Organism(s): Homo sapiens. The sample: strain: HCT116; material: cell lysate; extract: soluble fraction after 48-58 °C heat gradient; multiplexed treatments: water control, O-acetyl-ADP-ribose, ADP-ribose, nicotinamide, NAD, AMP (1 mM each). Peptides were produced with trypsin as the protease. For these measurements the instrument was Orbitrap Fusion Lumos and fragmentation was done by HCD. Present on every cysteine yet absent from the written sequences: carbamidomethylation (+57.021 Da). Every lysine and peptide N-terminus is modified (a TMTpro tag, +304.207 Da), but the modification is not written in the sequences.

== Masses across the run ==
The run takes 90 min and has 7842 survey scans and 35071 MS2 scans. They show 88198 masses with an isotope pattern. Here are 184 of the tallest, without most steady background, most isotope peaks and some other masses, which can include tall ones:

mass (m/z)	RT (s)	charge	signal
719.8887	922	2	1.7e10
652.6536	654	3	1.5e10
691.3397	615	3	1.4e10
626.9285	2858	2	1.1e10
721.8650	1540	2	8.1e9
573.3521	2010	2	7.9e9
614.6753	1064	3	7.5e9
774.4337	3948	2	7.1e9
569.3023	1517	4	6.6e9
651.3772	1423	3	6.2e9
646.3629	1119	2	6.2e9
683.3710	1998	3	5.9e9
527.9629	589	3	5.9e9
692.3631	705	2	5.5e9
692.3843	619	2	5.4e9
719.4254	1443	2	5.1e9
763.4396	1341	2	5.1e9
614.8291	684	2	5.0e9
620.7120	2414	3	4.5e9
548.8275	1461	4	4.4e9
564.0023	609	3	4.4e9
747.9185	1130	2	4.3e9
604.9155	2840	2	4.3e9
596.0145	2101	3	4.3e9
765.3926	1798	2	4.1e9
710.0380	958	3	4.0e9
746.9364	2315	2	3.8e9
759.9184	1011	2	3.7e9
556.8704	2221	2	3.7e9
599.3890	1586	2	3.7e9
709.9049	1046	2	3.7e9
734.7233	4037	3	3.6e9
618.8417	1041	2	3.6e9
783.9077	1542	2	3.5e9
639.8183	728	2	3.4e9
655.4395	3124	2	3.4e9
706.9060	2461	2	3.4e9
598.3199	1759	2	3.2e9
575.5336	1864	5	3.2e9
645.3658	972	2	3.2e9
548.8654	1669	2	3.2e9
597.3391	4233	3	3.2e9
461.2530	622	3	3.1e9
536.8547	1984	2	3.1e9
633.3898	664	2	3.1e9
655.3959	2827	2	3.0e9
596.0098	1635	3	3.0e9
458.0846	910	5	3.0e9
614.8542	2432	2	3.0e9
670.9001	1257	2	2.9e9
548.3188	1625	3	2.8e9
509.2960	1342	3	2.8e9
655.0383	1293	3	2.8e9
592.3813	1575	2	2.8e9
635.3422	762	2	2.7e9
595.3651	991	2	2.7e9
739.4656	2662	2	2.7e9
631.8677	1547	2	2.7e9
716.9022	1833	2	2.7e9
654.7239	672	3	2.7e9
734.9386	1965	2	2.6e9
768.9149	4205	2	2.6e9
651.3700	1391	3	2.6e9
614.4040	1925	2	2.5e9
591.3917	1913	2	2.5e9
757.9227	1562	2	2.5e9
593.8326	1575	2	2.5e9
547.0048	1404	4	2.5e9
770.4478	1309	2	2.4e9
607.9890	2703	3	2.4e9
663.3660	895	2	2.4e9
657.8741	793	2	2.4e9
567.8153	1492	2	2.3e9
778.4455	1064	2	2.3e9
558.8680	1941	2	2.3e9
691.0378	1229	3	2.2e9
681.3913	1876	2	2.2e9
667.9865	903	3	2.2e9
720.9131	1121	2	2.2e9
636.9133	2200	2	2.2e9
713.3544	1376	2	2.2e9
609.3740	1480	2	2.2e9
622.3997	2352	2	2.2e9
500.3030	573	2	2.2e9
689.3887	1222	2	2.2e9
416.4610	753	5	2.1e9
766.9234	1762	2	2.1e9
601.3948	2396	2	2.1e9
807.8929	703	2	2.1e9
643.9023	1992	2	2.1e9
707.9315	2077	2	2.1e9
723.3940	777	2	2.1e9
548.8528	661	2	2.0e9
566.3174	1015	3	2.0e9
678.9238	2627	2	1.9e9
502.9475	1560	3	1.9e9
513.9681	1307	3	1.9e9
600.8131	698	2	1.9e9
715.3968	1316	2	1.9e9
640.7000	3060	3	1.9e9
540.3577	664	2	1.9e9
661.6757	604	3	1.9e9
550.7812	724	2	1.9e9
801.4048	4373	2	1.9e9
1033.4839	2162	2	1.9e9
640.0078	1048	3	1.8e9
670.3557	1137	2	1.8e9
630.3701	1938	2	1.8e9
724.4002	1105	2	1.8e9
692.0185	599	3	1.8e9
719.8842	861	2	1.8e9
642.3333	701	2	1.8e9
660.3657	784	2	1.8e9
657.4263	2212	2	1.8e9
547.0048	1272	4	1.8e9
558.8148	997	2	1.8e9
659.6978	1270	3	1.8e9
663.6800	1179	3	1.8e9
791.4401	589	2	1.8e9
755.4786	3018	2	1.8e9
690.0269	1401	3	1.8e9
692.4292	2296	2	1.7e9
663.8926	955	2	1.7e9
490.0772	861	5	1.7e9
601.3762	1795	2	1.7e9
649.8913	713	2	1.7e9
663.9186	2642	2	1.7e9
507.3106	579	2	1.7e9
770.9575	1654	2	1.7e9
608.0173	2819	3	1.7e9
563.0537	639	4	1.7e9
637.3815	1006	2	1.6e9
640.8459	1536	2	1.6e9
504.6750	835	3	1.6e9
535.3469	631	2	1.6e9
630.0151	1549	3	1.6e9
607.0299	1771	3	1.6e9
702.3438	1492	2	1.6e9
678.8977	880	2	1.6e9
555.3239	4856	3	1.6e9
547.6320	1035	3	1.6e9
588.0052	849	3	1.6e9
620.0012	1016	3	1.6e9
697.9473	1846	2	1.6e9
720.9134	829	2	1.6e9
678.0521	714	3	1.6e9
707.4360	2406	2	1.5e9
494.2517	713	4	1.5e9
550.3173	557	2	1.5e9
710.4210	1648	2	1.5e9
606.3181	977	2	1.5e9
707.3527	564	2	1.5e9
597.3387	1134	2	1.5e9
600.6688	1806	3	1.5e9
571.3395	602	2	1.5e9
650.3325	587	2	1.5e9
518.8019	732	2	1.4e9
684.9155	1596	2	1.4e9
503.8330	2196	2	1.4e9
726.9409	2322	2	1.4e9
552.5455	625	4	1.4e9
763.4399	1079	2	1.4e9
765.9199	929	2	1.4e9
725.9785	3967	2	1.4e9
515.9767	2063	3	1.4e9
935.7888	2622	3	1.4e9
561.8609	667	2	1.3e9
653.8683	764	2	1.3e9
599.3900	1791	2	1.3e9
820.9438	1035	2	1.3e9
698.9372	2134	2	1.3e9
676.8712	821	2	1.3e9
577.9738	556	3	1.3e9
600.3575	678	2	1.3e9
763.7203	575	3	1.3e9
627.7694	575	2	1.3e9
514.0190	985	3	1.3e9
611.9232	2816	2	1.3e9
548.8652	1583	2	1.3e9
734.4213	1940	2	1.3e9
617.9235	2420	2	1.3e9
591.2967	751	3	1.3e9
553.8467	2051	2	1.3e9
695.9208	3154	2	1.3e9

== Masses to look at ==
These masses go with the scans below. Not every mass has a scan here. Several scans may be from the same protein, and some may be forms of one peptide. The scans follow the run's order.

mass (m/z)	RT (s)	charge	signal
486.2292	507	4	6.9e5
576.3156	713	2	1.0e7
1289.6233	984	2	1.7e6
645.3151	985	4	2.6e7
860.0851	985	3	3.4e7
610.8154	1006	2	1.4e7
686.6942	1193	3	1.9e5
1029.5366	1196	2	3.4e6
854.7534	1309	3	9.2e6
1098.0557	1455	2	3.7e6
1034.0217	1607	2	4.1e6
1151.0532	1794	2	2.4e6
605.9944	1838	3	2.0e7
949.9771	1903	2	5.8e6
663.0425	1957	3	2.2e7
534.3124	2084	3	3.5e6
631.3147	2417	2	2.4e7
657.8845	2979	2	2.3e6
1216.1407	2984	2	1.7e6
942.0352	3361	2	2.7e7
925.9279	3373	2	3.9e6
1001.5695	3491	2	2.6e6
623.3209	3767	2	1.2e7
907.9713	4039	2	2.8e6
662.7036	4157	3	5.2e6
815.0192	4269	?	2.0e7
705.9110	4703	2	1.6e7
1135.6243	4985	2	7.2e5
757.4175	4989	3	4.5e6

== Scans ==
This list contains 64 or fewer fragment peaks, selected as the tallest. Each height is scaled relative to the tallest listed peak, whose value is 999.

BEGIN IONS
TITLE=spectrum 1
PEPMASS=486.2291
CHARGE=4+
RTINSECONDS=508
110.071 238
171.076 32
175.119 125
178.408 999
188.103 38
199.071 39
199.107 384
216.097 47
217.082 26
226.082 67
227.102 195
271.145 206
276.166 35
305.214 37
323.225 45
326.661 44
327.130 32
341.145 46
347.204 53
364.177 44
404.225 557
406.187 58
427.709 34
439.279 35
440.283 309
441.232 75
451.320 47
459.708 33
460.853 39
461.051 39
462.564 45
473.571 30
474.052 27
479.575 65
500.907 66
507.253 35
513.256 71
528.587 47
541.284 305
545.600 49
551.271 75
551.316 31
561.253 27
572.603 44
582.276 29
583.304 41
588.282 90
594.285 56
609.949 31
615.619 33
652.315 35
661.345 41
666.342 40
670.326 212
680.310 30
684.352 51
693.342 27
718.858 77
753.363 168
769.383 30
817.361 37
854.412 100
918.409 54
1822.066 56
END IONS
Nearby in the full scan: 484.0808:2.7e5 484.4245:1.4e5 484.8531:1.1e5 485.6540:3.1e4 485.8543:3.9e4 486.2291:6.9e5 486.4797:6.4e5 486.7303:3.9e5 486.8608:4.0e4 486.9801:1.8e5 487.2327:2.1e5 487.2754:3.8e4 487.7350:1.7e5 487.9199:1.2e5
Matched peaks: 175.119 -> y1 | 276.166 -> y2 | 347.204 -> y3 | 404.225 -> y4 | 541.284 -> y5 | 271.145 -> y5^2+ | 670.326 -> y6 | 817.361 -> y7 | 918.409 -> y8 | 459.708 -> y8^2+ | 652.315 -> y6-H2O | 326.661 -> y6-H2O^2+ | 753.363 -> y7-CH4SO | 854.412 -> y8-CH4SO | 427.709 -> y8-CH4SO^2+ | 110.071 -> H immonium | 305.214 -> intact tag
Candidate peptides:
1. PENTDYTM(ox)EHGATR (confidence 0.99)

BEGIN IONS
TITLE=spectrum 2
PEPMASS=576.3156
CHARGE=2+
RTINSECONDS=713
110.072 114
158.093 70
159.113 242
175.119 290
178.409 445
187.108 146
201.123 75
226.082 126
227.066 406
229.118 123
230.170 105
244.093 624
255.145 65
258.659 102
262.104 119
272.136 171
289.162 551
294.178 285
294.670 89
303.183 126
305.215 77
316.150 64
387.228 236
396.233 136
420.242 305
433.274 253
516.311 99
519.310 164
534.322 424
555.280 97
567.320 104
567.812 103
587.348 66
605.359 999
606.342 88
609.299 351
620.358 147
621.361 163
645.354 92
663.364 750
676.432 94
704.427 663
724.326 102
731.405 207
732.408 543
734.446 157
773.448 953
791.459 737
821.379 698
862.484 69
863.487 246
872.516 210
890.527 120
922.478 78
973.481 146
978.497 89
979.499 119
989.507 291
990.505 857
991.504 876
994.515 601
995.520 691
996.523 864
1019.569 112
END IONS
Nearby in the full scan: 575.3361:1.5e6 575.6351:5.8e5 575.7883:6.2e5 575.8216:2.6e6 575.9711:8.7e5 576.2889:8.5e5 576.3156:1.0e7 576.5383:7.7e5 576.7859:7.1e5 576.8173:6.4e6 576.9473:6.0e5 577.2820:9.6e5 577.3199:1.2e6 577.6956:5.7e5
Matched peaks: 262.104 -> y2 | 433.274 -> b1 | 534.322 -> b2 | 605.359 -> b3 | 704.427 -> b4 | 791.459 -> b5 | 890.527 -> b6 | 1019.569 -> b7 | 244.093 -> y2-H2O | 516.311 -> b2-H2O | 587.348 -> b3-H2O | 773.448 -> b5-H2O | 872.516 -> b6-H2O | 676.432 -> a4 | 316.150 -> SVE internal | 305.215 -> intact tag
Candidate peptides:
1. QTAVSVEN (confidence 0.99)

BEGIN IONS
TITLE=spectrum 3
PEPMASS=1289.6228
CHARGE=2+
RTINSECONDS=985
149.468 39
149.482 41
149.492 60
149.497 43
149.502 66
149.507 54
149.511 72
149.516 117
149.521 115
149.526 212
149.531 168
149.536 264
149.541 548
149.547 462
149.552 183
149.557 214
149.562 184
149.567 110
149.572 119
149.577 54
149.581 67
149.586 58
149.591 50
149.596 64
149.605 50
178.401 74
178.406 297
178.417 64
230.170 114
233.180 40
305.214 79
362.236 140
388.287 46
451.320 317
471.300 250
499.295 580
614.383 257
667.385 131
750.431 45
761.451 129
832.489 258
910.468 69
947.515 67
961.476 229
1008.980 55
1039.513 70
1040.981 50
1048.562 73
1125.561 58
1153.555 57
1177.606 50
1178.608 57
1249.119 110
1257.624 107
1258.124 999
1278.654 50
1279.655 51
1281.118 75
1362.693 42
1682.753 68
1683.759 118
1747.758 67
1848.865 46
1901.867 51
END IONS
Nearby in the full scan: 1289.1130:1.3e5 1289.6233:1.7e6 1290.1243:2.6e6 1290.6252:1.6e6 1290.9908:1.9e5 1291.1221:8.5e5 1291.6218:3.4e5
Matched peaks: 451.320 -> y1 | 614.383 -> y2 | 761.451 -> y3 | 832.489 -> y4 | 947.515 -> y5 | 1048.562 -> y6 | 1177.606 -> y7 | 1278.654 -> y8 | 362.236 -> b1 | 499.295 -> b2 | 667.385 -> b4 | 910.468 -> b7 | 1039.513 -> b8 | 1153.555 -> b9 | 1682.753 -> b14-CH4SO | 471.300 -> a2 | 1125.561 -> a9 | 1257.624 -> parent-CH4SO^2+ | 1281.118 -> parent-NH3^2+ | 305.214 -> intact tag | 1178.608 -> y7 isotope | 1279.655 -> y8 isotope | 1683.759 -> b14-CH4SO isotope
Candidate peptides:
1. GHPAGGEENM(ox)TETDAFYK (confidence 0.99)

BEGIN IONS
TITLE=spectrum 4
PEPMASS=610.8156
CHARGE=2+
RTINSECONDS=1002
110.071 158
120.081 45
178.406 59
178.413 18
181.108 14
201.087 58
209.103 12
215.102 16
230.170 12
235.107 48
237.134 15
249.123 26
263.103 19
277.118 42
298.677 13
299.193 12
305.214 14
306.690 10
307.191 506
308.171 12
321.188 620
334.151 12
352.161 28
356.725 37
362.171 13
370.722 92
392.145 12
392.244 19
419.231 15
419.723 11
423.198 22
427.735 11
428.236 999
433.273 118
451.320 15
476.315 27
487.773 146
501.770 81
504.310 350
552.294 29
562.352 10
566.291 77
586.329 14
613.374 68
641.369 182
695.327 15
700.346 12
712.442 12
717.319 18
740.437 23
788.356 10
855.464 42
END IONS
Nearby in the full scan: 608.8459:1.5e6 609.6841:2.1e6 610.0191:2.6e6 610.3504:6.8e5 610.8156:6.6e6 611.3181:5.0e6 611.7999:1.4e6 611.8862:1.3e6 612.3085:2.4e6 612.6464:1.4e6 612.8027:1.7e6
Matched peaks: 717.319 -> y6 | 788.356 -> y7 | 433.273 -> b1 | 504.310 -> b2 | 641.369 -> b3 | 740.437 -> b4 | 370.722 -> b4^2+ | 855.464 -> b5 | 428.236 -> b5^2+ | 501.770 -> b6^2+ | 566.291 -> b7^2+ | 201.087 -> y2-H2O | 419.231 -> b5-H2O^2+ | 419.723 -> b5-NH3^2+ | 476.315 -> a2 | 613.374 -> a3 | 712.442 -> a4 | 181.108 -> AH-CO internal | 209.103 -> AH internal | 215.102 -> VD internal | 235.107 -> DF-CO internal | 237.134 -> HV internal | 249.123 -> FE-CO internal | 263.103 -> DF internal | 277.118 -> FE internal | 308.171 -> AHV internal | 352.161 -> HVD internal | 362.171 -> VDF internal | 392.145 -> DFE internal | 423.198 -> AHVD internal | 110.071 -> H immonium | 120.081 -> F immonium | 305.214 -> intact tag
Candidate peptides:
1. QAHVDFEA (confidence 0.99)

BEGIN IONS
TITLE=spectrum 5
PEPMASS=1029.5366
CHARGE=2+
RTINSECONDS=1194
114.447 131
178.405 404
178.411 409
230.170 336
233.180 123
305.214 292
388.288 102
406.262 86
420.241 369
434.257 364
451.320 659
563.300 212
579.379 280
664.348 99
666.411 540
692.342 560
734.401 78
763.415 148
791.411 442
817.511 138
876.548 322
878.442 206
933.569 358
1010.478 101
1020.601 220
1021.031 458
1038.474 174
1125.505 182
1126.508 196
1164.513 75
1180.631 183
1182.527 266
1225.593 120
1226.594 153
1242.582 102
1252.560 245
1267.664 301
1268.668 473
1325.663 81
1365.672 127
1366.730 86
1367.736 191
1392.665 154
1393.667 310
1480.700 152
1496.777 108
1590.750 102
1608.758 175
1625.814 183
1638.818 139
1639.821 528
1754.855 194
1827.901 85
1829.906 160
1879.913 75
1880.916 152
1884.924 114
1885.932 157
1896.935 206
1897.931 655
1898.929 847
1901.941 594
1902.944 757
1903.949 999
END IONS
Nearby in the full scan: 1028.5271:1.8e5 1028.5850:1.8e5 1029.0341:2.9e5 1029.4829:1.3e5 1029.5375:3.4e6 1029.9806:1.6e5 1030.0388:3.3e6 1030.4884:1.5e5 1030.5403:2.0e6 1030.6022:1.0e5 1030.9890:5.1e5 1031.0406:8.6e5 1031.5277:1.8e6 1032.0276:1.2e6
Matched peaks: 451.320 -> y1 | 579.379 -> y2 | 666.411 -> y3 | 876.548 -> y5 | 933.569 -> y6 | 1020.601 -> y7 | 1180.631 -> y8 | 1267.664 -> y9 | 1366.730 -> y10 | 434.257 -> b1 | 563.300 -> b2 | 692.342 -> b3 | 791.411 -> b4 | 878.442 -> b5 | 1038.474 -> b6 | 1125.505 -> b7 | 1182.527 -> b8 | 1392.665 -> b10 | 1164.513 -> b8-H2O | 406.262 -> a1 | 664.348 -> a3 | 763.415 -> a4 | 1010.478 -> a6 | 1021.031 -> parent-NH3^2+ | 305.214 -> intact tag | 1126.508 -> b7 isotope
Candidate peptides:
1. EEEVSCSGPLSQK (confidence 0.99)

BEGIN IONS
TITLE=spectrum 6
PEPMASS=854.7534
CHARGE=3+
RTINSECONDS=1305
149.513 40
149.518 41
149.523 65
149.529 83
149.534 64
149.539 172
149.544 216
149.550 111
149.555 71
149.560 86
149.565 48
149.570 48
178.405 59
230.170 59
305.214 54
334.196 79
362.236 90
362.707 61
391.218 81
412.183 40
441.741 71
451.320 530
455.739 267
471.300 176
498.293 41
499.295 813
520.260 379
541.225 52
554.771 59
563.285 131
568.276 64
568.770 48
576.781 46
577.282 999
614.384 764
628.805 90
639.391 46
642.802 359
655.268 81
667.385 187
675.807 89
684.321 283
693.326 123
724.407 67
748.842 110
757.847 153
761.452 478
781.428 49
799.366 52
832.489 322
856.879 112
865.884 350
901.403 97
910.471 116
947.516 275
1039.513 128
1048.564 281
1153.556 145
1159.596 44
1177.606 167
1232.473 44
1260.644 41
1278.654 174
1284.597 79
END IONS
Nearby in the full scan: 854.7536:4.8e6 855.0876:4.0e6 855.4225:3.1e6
Relative to scan 3, this peptide measures about 15.99 Da lighter. Shared peaks include scan 3's y1, y2, y3, y4, y5, y6, y7 and y8.
Matched peaks: 451.320 -> y1 | 614.384 -> y2 | 761.452 -> y3 | 832.489 -> y4 | 947.516 -> y5 | 1048.564 -> y6 | 1177.606 -> y7 | 1278.654 -> y8 | 362.236 -> b1 | 499.295 -> b2 | 667.385 -> b4 | 334.196 -> b4^2+ | 724.407 -> b5 | 362.707 -> b5^2+ | 781.428 -> b6 | 391.218 -> b6^2+ | 910.471 -> b7 | 455.739 -> b7^2+ | 1039.513 -> b8 | 520.260 -> b8^2+ | 1153.556 -> b9 | 577.282 -> b9^2+ | 1284.597 -> b10 | 642.802 -> b10^2+ | 693.326 -> b11^2+ | 757.847 -> b12^2+ | 865.884 -> b14^2+ | 901.403 -> b15^2+ | 1159.596 -> y7-H2O | 1260.644 -> y8-H2O | 568.276 -> b9-H2O^2+ | 568.770 -> b9-NH3^2+ | 684.321 -> b11-H2O^2+ | 748.842 -> b12-H2O^2+ | 799.366 -> b13-H2O^2+ | 856.879 -> b14-H2O^2+ | 471.300 -> a2 | 639.391 -> a4 | 412.183 -> PAGGE internal | 541.225 -> PAGGEE internal | 305.214 -> intact tag
Candidate peptides:
1. GHPAGGEENMTETDAFYK (confidence 0.99)

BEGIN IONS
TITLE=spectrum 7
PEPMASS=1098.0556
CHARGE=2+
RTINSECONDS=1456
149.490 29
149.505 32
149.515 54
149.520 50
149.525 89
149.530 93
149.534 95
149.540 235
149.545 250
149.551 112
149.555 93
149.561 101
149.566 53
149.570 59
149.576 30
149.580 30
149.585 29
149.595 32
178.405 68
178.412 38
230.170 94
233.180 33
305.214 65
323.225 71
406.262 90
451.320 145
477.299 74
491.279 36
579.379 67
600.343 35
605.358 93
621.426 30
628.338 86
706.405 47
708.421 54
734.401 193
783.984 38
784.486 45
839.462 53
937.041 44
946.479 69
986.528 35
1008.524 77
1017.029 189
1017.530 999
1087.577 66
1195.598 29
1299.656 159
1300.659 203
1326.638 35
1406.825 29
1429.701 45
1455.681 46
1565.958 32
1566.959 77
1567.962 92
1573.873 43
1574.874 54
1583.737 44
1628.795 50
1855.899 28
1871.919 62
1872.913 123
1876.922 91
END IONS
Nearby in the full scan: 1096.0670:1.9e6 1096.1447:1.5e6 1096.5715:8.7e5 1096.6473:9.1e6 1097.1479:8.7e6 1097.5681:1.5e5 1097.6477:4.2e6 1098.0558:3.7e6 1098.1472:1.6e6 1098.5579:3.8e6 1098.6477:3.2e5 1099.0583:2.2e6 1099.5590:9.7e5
Matched peaks: no assignments
Candidate peptides: none found

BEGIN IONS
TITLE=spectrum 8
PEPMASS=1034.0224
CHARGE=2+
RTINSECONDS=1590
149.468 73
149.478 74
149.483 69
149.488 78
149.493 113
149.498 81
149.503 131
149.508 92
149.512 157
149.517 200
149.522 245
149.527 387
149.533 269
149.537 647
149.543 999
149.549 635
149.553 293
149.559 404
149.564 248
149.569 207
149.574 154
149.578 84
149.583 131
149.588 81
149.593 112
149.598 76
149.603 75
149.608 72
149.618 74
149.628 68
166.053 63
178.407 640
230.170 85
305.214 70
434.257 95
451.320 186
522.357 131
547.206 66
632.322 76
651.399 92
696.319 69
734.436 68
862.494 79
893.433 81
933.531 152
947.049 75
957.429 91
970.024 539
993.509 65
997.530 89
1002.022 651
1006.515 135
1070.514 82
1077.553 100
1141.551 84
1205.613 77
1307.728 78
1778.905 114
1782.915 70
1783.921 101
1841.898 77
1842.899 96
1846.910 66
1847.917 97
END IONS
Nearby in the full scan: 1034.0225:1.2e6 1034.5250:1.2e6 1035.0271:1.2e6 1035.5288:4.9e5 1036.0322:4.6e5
Matched peaks: 451.320 -> y1 | 522.357 -> y2 | 651.399 -> y3 | 997.530 -> y6 | 434.257 -> b1 | 696.319 -> b3 | 957.429 -> b5 | 1070.514 -> b6 | 1141.551 -> b7 | 734.436 -> y4-CH4SO | 862.494 -> y5-CH4SO | 933.531 -> y6-CH4SO | 1307.728 -> y9-CH4SO | 632.322 -> b3-CH4SO | 893.433 -> b5-CH4SO | 1006.515 -> b6-CH4SO | 1077.553 -> b7-CH4SO | 1205.613 -> b8-CH4SO | 1002.022 -> parent-CH4SO^2+ | 305.214 -> intact tag
Candidate peptides:
1. EM(ox)DNFLAQM(ox)EAK (confidence 0.90)

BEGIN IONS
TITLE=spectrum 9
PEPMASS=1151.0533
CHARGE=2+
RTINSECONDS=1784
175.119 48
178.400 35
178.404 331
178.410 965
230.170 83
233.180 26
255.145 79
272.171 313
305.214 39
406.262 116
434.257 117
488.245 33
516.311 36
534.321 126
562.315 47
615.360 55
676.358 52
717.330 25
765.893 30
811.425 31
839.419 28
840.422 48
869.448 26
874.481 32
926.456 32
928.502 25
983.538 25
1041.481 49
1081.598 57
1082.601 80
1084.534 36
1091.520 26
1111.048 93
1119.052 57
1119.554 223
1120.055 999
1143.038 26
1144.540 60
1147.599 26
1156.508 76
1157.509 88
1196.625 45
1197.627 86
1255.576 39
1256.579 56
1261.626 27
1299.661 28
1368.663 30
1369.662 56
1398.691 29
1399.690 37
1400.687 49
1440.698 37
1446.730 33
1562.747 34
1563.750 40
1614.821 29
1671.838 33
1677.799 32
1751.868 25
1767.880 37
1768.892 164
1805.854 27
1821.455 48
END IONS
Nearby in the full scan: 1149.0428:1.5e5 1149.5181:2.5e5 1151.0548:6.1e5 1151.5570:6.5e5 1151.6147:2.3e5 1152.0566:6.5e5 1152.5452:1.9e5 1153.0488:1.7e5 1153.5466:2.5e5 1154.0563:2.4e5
Matched peaks: 175.119 -> y1 | 272.171 -> y2 | 488.245 -> y4 | 434.257 -> b1 | 562.315 -> b2 | 676.358 -> b3 | 839.419 -> b4 | 926.456 -> b5 | 1041.481 -> b6 | 1156.508 -> b7 | 1255.576 -> b8 | 1368.663 -> b9 | 255.145 -> y2-NH3 | 869.448 -> y8-CH4SO | 1081.598 -> y10-CH4SO | 1196.625 -> y11-CH4SO | 1398.691 -> y13-CH4SO | 406.262 -> a1 | 534.321 -> a2 | 811.425 -> a4 | 1119.052 -> parent-CH4SO^2+ | 305.214 -> intact tag | 1157.509 -> b7 isotope | 1256.579 -> b8 isotope | 1399.690 -> y13-CH4SO isotope | 1400.687 -> y13-CH4SO 2nd isotope
Candidate peptides:
1. EQNYSDDVLANM(ox)ISEPR (confidence 0.99)

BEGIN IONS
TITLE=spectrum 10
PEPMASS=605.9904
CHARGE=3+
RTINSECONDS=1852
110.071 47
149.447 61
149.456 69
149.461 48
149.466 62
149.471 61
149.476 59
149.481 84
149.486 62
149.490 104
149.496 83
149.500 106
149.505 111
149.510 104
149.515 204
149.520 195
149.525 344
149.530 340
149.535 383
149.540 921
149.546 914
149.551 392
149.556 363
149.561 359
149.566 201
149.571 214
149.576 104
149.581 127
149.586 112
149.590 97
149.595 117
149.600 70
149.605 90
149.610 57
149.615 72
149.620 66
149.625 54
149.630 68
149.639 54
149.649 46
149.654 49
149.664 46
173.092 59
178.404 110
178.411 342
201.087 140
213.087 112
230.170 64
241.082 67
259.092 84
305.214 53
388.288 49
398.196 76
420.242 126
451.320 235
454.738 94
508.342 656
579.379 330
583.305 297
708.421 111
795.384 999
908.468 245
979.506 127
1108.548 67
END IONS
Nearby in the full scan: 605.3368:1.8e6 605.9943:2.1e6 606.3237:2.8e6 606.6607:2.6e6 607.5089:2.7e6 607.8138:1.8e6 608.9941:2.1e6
Matched peaks: 451.320 -> y1 | 508.342 -> y2 | 579.379 -> y3 | 708.421 -> y4 | 420.242 -> b1 | 583.305 -> b2 | 795.384 -> b4 | 908.468 -> b5 | 979.506 -> b6 | 1108.548 -> b7 | 305.214 -> intact tag
Candidate peptides:
1. DYPDLAEEAGK (confidence 0.99)

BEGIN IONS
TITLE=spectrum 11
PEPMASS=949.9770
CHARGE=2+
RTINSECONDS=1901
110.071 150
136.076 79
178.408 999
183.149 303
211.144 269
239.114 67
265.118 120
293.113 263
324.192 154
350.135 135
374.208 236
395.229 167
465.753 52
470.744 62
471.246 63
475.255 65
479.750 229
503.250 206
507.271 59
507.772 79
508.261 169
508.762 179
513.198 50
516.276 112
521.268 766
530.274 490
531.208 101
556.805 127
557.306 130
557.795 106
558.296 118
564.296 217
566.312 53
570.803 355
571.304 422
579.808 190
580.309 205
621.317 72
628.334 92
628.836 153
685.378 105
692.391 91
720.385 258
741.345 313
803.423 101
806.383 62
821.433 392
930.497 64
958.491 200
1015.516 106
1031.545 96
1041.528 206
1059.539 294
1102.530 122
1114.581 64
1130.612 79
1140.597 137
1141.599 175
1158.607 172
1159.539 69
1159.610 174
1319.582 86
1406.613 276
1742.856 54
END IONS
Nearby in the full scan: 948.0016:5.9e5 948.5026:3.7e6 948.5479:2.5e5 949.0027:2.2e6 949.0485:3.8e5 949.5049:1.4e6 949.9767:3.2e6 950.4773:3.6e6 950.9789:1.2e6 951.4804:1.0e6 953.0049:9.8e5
Matched peaks: no assignments
Candidate peptides: none found

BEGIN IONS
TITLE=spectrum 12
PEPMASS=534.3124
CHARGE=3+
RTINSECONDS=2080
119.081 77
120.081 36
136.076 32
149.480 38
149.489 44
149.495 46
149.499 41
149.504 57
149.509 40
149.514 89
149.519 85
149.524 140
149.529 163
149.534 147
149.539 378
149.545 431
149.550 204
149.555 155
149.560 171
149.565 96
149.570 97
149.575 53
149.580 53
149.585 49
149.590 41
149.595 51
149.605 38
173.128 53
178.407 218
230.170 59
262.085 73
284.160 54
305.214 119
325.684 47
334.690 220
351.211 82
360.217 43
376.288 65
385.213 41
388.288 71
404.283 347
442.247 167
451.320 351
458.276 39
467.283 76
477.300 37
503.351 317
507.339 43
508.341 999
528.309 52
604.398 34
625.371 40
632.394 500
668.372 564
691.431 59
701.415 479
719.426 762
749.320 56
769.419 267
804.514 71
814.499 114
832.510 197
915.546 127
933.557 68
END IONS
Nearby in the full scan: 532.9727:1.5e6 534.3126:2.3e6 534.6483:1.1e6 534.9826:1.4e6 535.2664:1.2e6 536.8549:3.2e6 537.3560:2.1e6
Matched peaks: 451.320 -> y1 | 508.341 -> y2 | 668.372 -> y3 | 334.690 -> y3^2+ | 769.419 -> y4 | 385.213 -> y4^2+ | 404.283 -> b1 | 503.351 -> b2 | 632.394 -> b3 | 719.426 -> b4 | 832.510 -> b5 | 933.557 -> b6 | 701.415 -> b4-H2O | 814.499 -> b5-H2O | 915.546 -> b6-H2O | 376.288 -> a1 | 604.398 -> a3 | 691.431 -> a4 | 804.514 -> a5 | 528.309 -> parent-H2O^3+ | 262.085 -> TC internal | 305.214 -> intact tag
Candidate peptides:
1. VVESLTCGK (confidence 0.99)

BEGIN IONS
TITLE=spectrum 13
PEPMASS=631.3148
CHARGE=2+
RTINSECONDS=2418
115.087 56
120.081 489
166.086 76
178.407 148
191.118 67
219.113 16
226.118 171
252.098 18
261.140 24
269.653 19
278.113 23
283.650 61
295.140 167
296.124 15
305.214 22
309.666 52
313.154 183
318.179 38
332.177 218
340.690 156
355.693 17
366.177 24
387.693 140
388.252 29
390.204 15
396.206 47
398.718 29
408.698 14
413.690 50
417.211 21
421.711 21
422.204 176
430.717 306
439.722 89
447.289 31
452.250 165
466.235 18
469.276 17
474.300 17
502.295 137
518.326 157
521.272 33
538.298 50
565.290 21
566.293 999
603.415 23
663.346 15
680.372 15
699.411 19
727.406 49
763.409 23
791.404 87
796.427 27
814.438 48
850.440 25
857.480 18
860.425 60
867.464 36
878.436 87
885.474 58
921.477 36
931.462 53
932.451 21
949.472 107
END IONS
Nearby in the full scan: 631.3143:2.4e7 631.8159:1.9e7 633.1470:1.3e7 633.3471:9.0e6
Matched peaks: 166.086 -> y1 | 313.154 -> y2 | 452.250 -> b1 | 566.293 -> b2 | 663.346 -> b3 | 791.404 -> b4 | 878.436 -> b5 | 949.472 -> b6 | 502.295 -> b2-CH4SO | 727.406 -> b4-CH4SO | 814.438 -> b5-CH4SO | 860.425 -> b5-H2O | 885.474 -> b6-CH4SO | 931.462 -> b6-H2O | 932.451 -> b6-NH3 | 538.298 -> a2 | 763.409 -> a4 | 850.440 -> a5 | 921.477 -> a6 | 191.118 -> AF-CO internal | 219.113 -> AF internal | 226.118 -> PQ internal | 120.081 -> F immonium | 305.214 -> intact tag
Candidate peptides:
1. M(ox)NPQSAFF (confidence 0.99)

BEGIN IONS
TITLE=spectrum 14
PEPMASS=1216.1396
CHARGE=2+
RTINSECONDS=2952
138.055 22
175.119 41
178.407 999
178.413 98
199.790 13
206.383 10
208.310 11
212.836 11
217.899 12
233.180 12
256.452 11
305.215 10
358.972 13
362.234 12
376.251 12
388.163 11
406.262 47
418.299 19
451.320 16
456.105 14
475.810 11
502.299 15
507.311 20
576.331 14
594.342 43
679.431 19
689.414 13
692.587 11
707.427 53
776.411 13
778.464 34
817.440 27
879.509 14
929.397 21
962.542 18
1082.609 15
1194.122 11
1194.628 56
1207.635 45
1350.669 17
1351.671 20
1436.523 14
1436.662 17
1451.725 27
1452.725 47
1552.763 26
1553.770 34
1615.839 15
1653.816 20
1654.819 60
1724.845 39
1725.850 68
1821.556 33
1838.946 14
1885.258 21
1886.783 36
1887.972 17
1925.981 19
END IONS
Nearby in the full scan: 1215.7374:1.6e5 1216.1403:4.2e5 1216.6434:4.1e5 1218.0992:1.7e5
Matched peaks: 175.119 -> y1 | 502.299 -> y4 | 817.440 -> y7 | 1350.669 -> y12 | 1451.725 -> y13 | 1552.763 -> y14 | 1653.816 -> y15 | 1724.845 -> y16 | 406.262 -> b1 | 507.311 -> b2 | 594.342 -> b3 | 707.427 -> b4 | 778.464 -> b5 | 879.509 -> b6 | 576.331 -> b3-H2O | 689.414 -> b4-H2O | 962.542 -> b7-H2O | 679.431 -> a4 | 1207.635 -> parent-NH3^2+ | 305.215 -> intact tag | 1351.671 -> y12 isotope | 1452.725 -> y13 isotope | 1553.770 -> y14 isotope | 1725.850 -> y16 isotope
Candidate peptides:
1. TTSIATTTTTTTESVEEVVR (confidence 0.99)

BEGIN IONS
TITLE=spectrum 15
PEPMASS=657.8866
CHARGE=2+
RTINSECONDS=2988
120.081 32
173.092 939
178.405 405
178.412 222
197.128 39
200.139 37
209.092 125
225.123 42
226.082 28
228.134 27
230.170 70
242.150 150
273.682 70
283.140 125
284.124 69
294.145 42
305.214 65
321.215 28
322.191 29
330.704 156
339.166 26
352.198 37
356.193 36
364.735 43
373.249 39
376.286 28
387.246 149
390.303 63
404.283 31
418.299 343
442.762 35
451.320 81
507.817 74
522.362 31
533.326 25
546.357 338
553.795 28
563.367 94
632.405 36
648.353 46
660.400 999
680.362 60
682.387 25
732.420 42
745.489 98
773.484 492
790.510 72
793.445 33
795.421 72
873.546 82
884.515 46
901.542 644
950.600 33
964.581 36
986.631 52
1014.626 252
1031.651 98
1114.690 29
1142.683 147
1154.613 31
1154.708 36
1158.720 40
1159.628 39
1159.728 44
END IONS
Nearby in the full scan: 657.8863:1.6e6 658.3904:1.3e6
Matched peaks: 173.092 -> y2 | 418.299 -> b1 | 546.357 -> b2 | 660.400 -> b3 | 773.484 -> b4 | 901.542 -> b5 | 1014.626 -> b6 | 1142.683 -> b7 | 283.140 -> y3-H2O | 284.124 -> y3-NH3 | 884.515 -> b5-NH3 | 390.303 -> a1 | 632.405 -> a3 | 745.489 -> a4 | 873.546 -> a5 | 986.631 -> a6 | 1114.690 -> a7 | 200.139 -> NL-CO internal | 228.134 -> NL internal | 242.150 -> LQ internal | 356.193 -> QNL internal | 305.214 -> intact tag
Candidate peptides:
1. LQNLQLQPG (confidence 0.99)

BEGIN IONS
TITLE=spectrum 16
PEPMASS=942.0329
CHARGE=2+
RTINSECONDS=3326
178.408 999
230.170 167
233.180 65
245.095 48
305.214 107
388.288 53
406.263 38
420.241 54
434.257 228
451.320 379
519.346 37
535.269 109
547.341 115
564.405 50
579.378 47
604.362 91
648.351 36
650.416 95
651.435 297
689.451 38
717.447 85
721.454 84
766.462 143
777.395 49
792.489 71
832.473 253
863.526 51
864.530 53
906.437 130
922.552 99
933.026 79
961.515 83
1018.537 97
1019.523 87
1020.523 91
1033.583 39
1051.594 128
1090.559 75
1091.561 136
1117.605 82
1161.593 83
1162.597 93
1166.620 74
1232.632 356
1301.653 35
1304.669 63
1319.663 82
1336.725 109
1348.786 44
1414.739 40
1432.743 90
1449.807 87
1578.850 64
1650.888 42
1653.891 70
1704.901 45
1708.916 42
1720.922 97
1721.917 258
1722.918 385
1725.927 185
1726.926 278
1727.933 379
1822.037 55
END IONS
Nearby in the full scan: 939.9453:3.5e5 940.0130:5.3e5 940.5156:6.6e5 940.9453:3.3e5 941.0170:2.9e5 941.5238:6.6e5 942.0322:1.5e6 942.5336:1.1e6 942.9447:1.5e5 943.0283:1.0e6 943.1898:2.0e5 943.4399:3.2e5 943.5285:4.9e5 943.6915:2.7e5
Matched peaks: 451.320 -> y1 | 564.405 -> y2 | 651.435 -> y3 | 766.462 -> y4 | 922.552 -> y6 | 1051.594 -> y7 | 1166.620 -> y8 | 1336.725 -> y10 | 1449.807 -> y11 | 434.257 -> b1 | 547.341 -> b2 | 604.362 -> b3 | 717.447 -> b4 | 832.473 -> b5 | 961.515 -> b6 | 1018.537 -> b7 | 1117.605 -> b8 | 1232.632 -> b9 | 1319.663 -> b10 | 1432.743 -> b11 | 1033.583 -> y7-H2O | 1301.653 -> b10-H2O | 1414.739 -> b11-H2O | 406.263 -> a1 | 519.346 -> a2 | 689.451 -> a4 | 933.026 -> parent-H2O^2+ | 305.214 -> intact tag
Candidate peptides:
1. ELGLDEGVDSLK (confidence 0.99)

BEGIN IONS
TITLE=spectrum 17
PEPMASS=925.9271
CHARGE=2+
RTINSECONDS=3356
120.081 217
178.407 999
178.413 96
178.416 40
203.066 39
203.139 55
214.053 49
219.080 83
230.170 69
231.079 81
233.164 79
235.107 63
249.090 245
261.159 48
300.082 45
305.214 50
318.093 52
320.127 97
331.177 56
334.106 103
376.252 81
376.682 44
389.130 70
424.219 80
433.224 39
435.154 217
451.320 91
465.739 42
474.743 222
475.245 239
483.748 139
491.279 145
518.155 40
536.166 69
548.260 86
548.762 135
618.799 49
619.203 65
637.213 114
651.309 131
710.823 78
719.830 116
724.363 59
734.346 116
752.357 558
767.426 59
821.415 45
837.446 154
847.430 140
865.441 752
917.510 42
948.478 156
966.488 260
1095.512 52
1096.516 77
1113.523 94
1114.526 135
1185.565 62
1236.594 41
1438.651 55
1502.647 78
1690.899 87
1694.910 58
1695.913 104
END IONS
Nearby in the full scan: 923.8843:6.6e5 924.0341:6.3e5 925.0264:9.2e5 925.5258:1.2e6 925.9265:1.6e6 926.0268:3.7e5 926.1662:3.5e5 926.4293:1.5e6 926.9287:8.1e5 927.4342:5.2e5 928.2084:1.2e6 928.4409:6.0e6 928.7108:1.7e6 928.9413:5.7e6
Matched peaks: 203.139 -> y2 | 376.252 -> b1 | 491.279 -> b2 | 651.309 -> b3 | 752.357 -> b4 | 865.441 -> b5 | 966.488 -> b6 | 1113.523 -> b7 | 734.346 -> b4-H2O | 847.430 -> b5-H2O | 948.478 -> b6-H2O | 1095.512 -> b7-H2O | 724.363 -> a4 | 837.446 -> a5 | 300.082 -> DSD-H2O internal | 318.093 -> DSD internal | 320.127 -> TM(ox)A internal | 334.106 -> M(ox)AD internal | 389.130 -> ADSD internal | 435.154 -> TM(ox)AD internal | 120.081 -> F immonium | 305.214 -> intact tag
Candidate peptides:
1. ADCTITM(ox)ADSDFLA (confidence 0.99)

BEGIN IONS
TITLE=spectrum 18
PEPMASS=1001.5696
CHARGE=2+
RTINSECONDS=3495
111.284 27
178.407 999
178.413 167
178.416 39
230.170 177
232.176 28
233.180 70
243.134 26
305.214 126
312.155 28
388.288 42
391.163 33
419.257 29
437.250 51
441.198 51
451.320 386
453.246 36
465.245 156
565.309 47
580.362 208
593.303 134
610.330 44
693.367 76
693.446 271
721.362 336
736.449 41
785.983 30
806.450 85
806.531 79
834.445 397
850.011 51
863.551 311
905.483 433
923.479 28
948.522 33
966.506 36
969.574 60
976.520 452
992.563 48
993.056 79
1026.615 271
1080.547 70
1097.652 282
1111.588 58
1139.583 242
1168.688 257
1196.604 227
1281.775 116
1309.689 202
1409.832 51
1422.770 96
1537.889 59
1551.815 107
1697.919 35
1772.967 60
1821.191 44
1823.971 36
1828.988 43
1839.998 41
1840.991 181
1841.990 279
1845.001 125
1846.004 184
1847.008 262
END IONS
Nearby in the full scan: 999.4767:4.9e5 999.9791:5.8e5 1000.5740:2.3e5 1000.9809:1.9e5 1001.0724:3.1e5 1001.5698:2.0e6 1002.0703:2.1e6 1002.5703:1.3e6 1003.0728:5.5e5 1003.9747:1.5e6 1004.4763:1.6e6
Matched peaks: 451.320 -> y1 | 580.362 -> y2 | 693.446 -> y3 | 806.531 -> y4 | 863.551 -> y5 | 1026.615 -> y6 | 1097.652 -> y7 | 1168.688 -> y8 | 1281.775 -> y9 | 1409.832 -> y10 | 1537.889 -> y11 | 465.245 -> b1 | 593.303 -> b2 | 721.362 -> b3 | 834.445 -> b4 | 905.483 -> b5 | 976.520 -> b6 | 1139.583 -> b7 | 1196.604 -> b8 | 1309.689 -> b9 | 1422.770 -> b10 | 1551.815 -> b11 | 437.250 -> a1 | 565.309 -> a2 | 693.367 -> a3 | 806.450 -> a4 | 948.522 -> a6 | 1111.588 -> a7 | 992.563 -> parent-H2O^2+ | 993.056 -> parent-NH3^2+ | 243.134 -> LE internal | 305.214 -> intact tag
Candidate peptides:
1. CQQLAAYGILEK (confidence 0.99)

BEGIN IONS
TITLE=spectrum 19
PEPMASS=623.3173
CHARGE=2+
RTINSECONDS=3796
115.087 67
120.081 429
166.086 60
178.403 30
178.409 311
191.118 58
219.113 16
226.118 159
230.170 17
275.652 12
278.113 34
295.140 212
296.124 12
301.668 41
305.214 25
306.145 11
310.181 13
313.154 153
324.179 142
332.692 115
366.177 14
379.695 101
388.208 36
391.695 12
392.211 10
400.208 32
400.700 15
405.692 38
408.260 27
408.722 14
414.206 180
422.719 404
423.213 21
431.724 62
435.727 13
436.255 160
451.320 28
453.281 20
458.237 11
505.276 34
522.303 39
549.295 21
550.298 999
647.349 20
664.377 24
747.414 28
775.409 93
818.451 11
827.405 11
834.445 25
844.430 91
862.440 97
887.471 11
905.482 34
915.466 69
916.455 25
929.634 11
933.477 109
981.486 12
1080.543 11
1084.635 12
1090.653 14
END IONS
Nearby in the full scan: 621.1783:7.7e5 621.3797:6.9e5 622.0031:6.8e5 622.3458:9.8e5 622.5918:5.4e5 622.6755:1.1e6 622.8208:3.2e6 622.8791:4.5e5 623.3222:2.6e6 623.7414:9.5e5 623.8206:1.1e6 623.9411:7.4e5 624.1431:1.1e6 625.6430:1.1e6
Relative to scan 13, the neutral mass is about 15.99 Da lighter. The peaks in common include that scan's y1 and y2. Shifted by that mass: scan 13's b1 to 436.255, b2 to 550.298, b3 to 647.349, b4 to 775.409, b5 to 862.440.
Matched peaks: 166.086 -> y1 | 313.154 -> y2 | 436.255 -> b1 | 550.298 -> b2 | 647.349 -> b3 | 775.409 -> b4 | 862.440 -> b5 | 933.477 -> b6 | 1080.543 -> b7 | 844.430 -> b5-H2O | 915.466 -> b6-H2O | 916.455 -> b6-NH3 | 408.260 -> a1 | 522.303 -> a2 | 747.414 -> a4 | 834.445 -> a5 | 905.482 -> a6 | 191.118 -> AF-CO internal | 219.113 -> AF internal | 226.118 -> PQ internal | 306.145 -> SAF internal | 120.081 -> F immonium | 305.214 -> intact tag
Candidate peptides:
1. MNPQSAFF (confidence 0.99)

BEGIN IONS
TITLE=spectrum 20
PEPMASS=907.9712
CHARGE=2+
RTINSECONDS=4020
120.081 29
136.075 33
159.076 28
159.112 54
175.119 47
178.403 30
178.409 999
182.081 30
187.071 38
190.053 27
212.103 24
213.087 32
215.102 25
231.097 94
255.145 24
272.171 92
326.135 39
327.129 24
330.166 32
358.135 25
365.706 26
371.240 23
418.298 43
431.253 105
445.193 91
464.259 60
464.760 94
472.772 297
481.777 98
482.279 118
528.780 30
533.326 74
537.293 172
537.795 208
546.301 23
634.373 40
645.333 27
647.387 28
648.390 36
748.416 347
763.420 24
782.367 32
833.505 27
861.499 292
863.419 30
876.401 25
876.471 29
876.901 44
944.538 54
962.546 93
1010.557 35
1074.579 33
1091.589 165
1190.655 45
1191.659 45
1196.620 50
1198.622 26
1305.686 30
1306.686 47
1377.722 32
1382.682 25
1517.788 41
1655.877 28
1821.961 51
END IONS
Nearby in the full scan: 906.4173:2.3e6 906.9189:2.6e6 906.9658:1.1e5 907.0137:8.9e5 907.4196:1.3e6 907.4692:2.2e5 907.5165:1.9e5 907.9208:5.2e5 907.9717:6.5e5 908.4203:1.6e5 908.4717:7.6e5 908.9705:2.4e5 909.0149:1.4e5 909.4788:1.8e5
Matched peaks: 182.081 -> y1 | 418.298 -> b1 | 533.326 -> b2 | 634.373 -> b3 | 748.416 -> b4 | 861.499 -> b5 | 962.546 -> b6 | 1091.589 -> b7 | 1190.655 -> b8 | 1305.686 -> b9 | 944.538 -> b6-H2O | 833.505 -> a5 | 330.166 -> TEV internal | 445.193 -> TEVD internal | 136.075 -> Y immonium | 1191.659 -> b8 isotope | 1306.686 -> b9 isotope
Candidate peptides:
1. LDTNITEVDAASVY (confidence 0.99)

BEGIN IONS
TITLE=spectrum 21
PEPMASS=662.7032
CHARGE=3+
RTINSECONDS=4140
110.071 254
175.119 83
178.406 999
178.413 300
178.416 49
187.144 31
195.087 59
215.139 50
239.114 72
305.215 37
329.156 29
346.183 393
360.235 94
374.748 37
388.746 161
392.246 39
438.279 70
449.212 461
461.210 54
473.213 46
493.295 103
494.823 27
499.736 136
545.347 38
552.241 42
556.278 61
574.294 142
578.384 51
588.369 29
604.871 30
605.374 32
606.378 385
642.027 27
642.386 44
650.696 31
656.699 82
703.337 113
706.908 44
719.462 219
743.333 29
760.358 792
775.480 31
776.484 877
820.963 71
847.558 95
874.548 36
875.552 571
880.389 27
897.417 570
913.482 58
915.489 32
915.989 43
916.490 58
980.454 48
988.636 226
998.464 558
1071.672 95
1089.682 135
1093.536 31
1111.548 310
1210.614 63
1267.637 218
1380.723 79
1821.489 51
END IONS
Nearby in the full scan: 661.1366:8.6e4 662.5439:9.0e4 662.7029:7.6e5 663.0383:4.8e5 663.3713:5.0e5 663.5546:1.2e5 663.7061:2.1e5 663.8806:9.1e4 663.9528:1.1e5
Matched peaks: 175.119 -> y1 | 346.183 -> y3 | 461.210 -> y4 | 574.294 -> y5 | 703.337 -> y6 | 760.358 -> y7 | 897.417 -> y8 | 449.212 -> y8^2+ | 998.464 -> y9 | 499.736 -> y9^2+ | 1111.548 -> y10 | 556.278 -> y10^2+ | 1210.614 -> y11 | 1267.637 -> y12 | 1380.723 -> y13 | 392.246 -> b1 | 493.295 -> b2 | 606.378 -> b3 | 719.462 -> b4 | 776.484 -> b5 | 875.552 -> b6 | 988.636 -> b7 | 1089.682 -> b8 | 642.386 -> b10^2+ | 706.908 -> b11^2+ | 820.963 -> b13^2+ | 329.156 -> y3-NH3 | 743.333 -> y7-NH3 | 880.389 -> y8-NH3 | 980.454 -> y9-H2O | 1093.536 -> y10-H2O | 588.369 -> b3-H2O | 1071.672 -> b8-H2O | 604.871 -> b9-H2O^2+ | 578.384 -> a3 | 847.558 -> a6 | 656.699 -> parent-H2O^3+ | 187.144 -> TL-CO internal | 195.087 -> HG internal | 215.139 -> TL internal | 239.114 -> TH internal | 110.071 -> H immonium | 305.215 -> intact tag | 605.374 -> b9-H2O^2+ isotope
Candidate peptides:
1. STLLGVLTHGELDNGR (confidence 0.99)

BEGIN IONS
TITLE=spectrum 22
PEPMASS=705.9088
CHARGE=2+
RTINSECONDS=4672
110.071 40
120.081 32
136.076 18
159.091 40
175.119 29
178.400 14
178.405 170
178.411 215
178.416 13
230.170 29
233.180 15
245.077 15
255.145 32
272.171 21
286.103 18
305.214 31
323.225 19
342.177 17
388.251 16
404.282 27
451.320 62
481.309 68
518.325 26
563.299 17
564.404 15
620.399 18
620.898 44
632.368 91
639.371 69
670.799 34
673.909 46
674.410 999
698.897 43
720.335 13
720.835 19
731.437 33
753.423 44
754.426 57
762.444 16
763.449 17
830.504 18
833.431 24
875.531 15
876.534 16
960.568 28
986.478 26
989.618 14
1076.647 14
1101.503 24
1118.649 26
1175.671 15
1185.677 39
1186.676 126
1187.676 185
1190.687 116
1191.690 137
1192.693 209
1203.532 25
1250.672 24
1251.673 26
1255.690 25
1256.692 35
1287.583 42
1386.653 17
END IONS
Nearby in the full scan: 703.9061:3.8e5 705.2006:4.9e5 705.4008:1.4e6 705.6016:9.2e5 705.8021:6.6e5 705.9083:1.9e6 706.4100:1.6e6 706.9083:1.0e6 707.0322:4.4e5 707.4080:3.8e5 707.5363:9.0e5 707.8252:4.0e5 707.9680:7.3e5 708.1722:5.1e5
Matched peaks: 175.119 -> y1 | 272.171 -> y2 | 255.145 -> y2-NH3 | 342.177 -> y3-NH3 | 762.444 -> b4-CH4SO | 875.531 -> b5-CH4SO | 673.909 -> parent-CH4SO^2+ | 120.081 -> F immonium | 305.214 -> intact tag | 876.534 -> b5-CH4SO isotope
Candidate peptides:
1. M(ox)FLNLLSPR (confidence 0.90)

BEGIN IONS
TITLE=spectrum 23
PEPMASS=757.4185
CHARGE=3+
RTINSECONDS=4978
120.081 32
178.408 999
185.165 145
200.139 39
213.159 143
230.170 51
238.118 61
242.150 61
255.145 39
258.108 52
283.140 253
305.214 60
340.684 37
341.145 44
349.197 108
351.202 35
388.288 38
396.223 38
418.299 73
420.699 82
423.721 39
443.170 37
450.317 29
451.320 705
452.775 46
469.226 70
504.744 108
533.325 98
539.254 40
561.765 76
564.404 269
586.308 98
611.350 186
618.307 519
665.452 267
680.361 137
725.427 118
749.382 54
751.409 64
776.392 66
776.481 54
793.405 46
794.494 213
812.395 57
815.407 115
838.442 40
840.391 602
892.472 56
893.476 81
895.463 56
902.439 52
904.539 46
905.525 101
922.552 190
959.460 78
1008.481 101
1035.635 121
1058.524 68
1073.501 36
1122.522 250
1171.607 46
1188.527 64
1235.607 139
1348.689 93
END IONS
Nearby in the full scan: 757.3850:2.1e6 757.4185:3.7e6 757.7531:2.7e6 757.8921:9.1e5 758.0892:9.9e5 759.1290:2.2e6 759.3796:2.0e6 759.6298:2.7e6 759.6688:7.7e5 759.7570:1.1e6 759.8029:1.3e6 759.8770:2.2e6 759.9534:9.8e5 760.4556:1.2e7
Matched peaks: 451.320 -> y1 | 564.404 -> y2 | 665.452 -> y3 | 794.494 -> y4 | 922.552 -> y5 | 1035.635 -> y6 | 418.299 -> b1 | 533.325 -> b2 | 680.361 -> b3 | 840.391 -> b4 | 1008.481 -> b6 | 1122.522 -> b7 | 1235.607 -> b8 | 1348.689 -> b9 | 776.481 -> y4-H2O | 904.539 -> y5-H2O | 905.525 -> y5-NH3 | 452.775 -> y5-H2O^2+ | 776.392 -> b4-CH4SO | 1058.524 -> b7-CH4SO | 1171.607 -> b8-CH4SO | 812.395 -> a4 | 751.409 -> parent-H2O^3+ | 242.150 -> LQ internal | 258.108 -> QE internal | 283.140 -> PAN internal | 396.223 -> PANI internal | 443.170 -> CPAN internal | 305.214 -> intact tag
Candidate peptides:
1. IDM(ox)CPANILQETLK (confidence 0.99)

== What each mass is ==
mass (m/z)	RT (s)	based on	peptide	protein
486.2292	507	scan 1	PENTDYTM(ox)EHGATR	YJU2
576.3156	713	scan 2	QTAVSVEN	PRRC1
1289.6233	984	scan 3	GHPAGGEENM(ox)TETDAFYK	CASP6
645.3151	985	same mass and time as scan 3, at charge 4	GHPAGGEENM(ox)TETDAFYK	CASP6
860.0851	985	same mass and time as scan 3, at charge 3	GHPAGGEENM(ox)TETDAFYK	CASP6
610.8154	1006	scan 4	QAHVDFEA	YJU2
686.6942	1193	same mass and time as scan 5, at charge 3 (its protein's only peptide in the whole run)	EEEVSCSGPLSQK	ANAPC5 (rests on one peptide)
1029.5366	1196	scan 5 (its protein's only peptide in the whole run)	EEEVSCSGPLSQK	ANAPC5 (rests on one peptide)
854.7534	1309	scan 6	GHPAGGEENMTETDAFYK	CASP6
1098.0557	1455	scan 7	unassigned	-
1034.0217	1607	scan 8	EM(ox)DNFLAQM(ox)EAK	DNAJC9
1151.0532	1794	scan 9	EQNYSDDVLANM(ox)ISEPR	APP
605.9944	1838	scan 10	DYPDLAEEAGK	SCP2
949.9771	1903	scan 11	unassigned	-
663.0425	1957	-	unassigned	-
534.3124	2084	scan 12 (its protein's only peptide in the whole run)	VVESLTCGK	TDRD7 (rests on one peptide)
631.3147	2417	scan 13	M(ox)NPQSAFF	SCP2
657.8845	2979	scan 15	LQNLQLQPG	SCP2
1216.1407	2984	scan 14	TTSIATTTTTTTESVEEVVR	APP
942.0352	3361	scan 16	ELGLDEGVDSLK	DNAJC9
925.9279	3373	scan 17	ADCTITM(ox)ADSDFLA	SCP2
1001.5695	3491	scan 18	CQQLAAYGILEK	COPS4
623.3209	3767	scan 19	MNPQSAFF	SCP2
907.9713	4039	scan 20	LDTNITEVDAASVY	CASP6
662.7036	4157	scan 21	STLLGVLTHGELDNGR	GTPBP1
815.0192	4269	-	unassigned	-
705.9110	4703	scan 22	M(ox)FLNLLSPR	GTPBP1
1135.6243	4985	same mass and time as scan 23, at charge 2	IDM(ox)CPANILQETLK	GTPBP1
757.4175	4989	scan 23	IDM(ox)CPANILQETLK	GTPBP1

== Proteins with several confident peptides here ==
- Scans 1 and 4: 2 peptides of Splicing factor YJU2 (YJU2, Q9BW85). These scans cover residues 93-106 and 164-171 of its 323 residues.
- Scans 3, 6 and 20: 2 peptides of Caspase-6 (CASP6, P55212). These scans cover residues 10-27 and 185-198 of its 293 residues.
- Scans 8 and 16: 2 peptides of DnaJ homolog subfamily C member 9 (DNAJC9, Q8WXX5). These scans cover residues 206-217 and 230-241 of its 260 residues.
- Scans 9 and 14: 2 peptides of Amyloid-beta precursor protein (APP, P05067). These scans cover residues 269-288 and 569-585 of its 770 residues.
- Scans 10, 13, 15, 17 and 19: 4 peptides of Sterol carrier protein 2 (SCP2, P22307). These scans cover residues 34-44, 493-506, 512-519 and 535-543 of its 547 residues.
- Scans 21, 22 and 23: 3 peptides of GTP-binding protein 1 (GTPBP1, O00178). These scans cover residues 174-189, 310-323 and 378-386 of its 669 residues.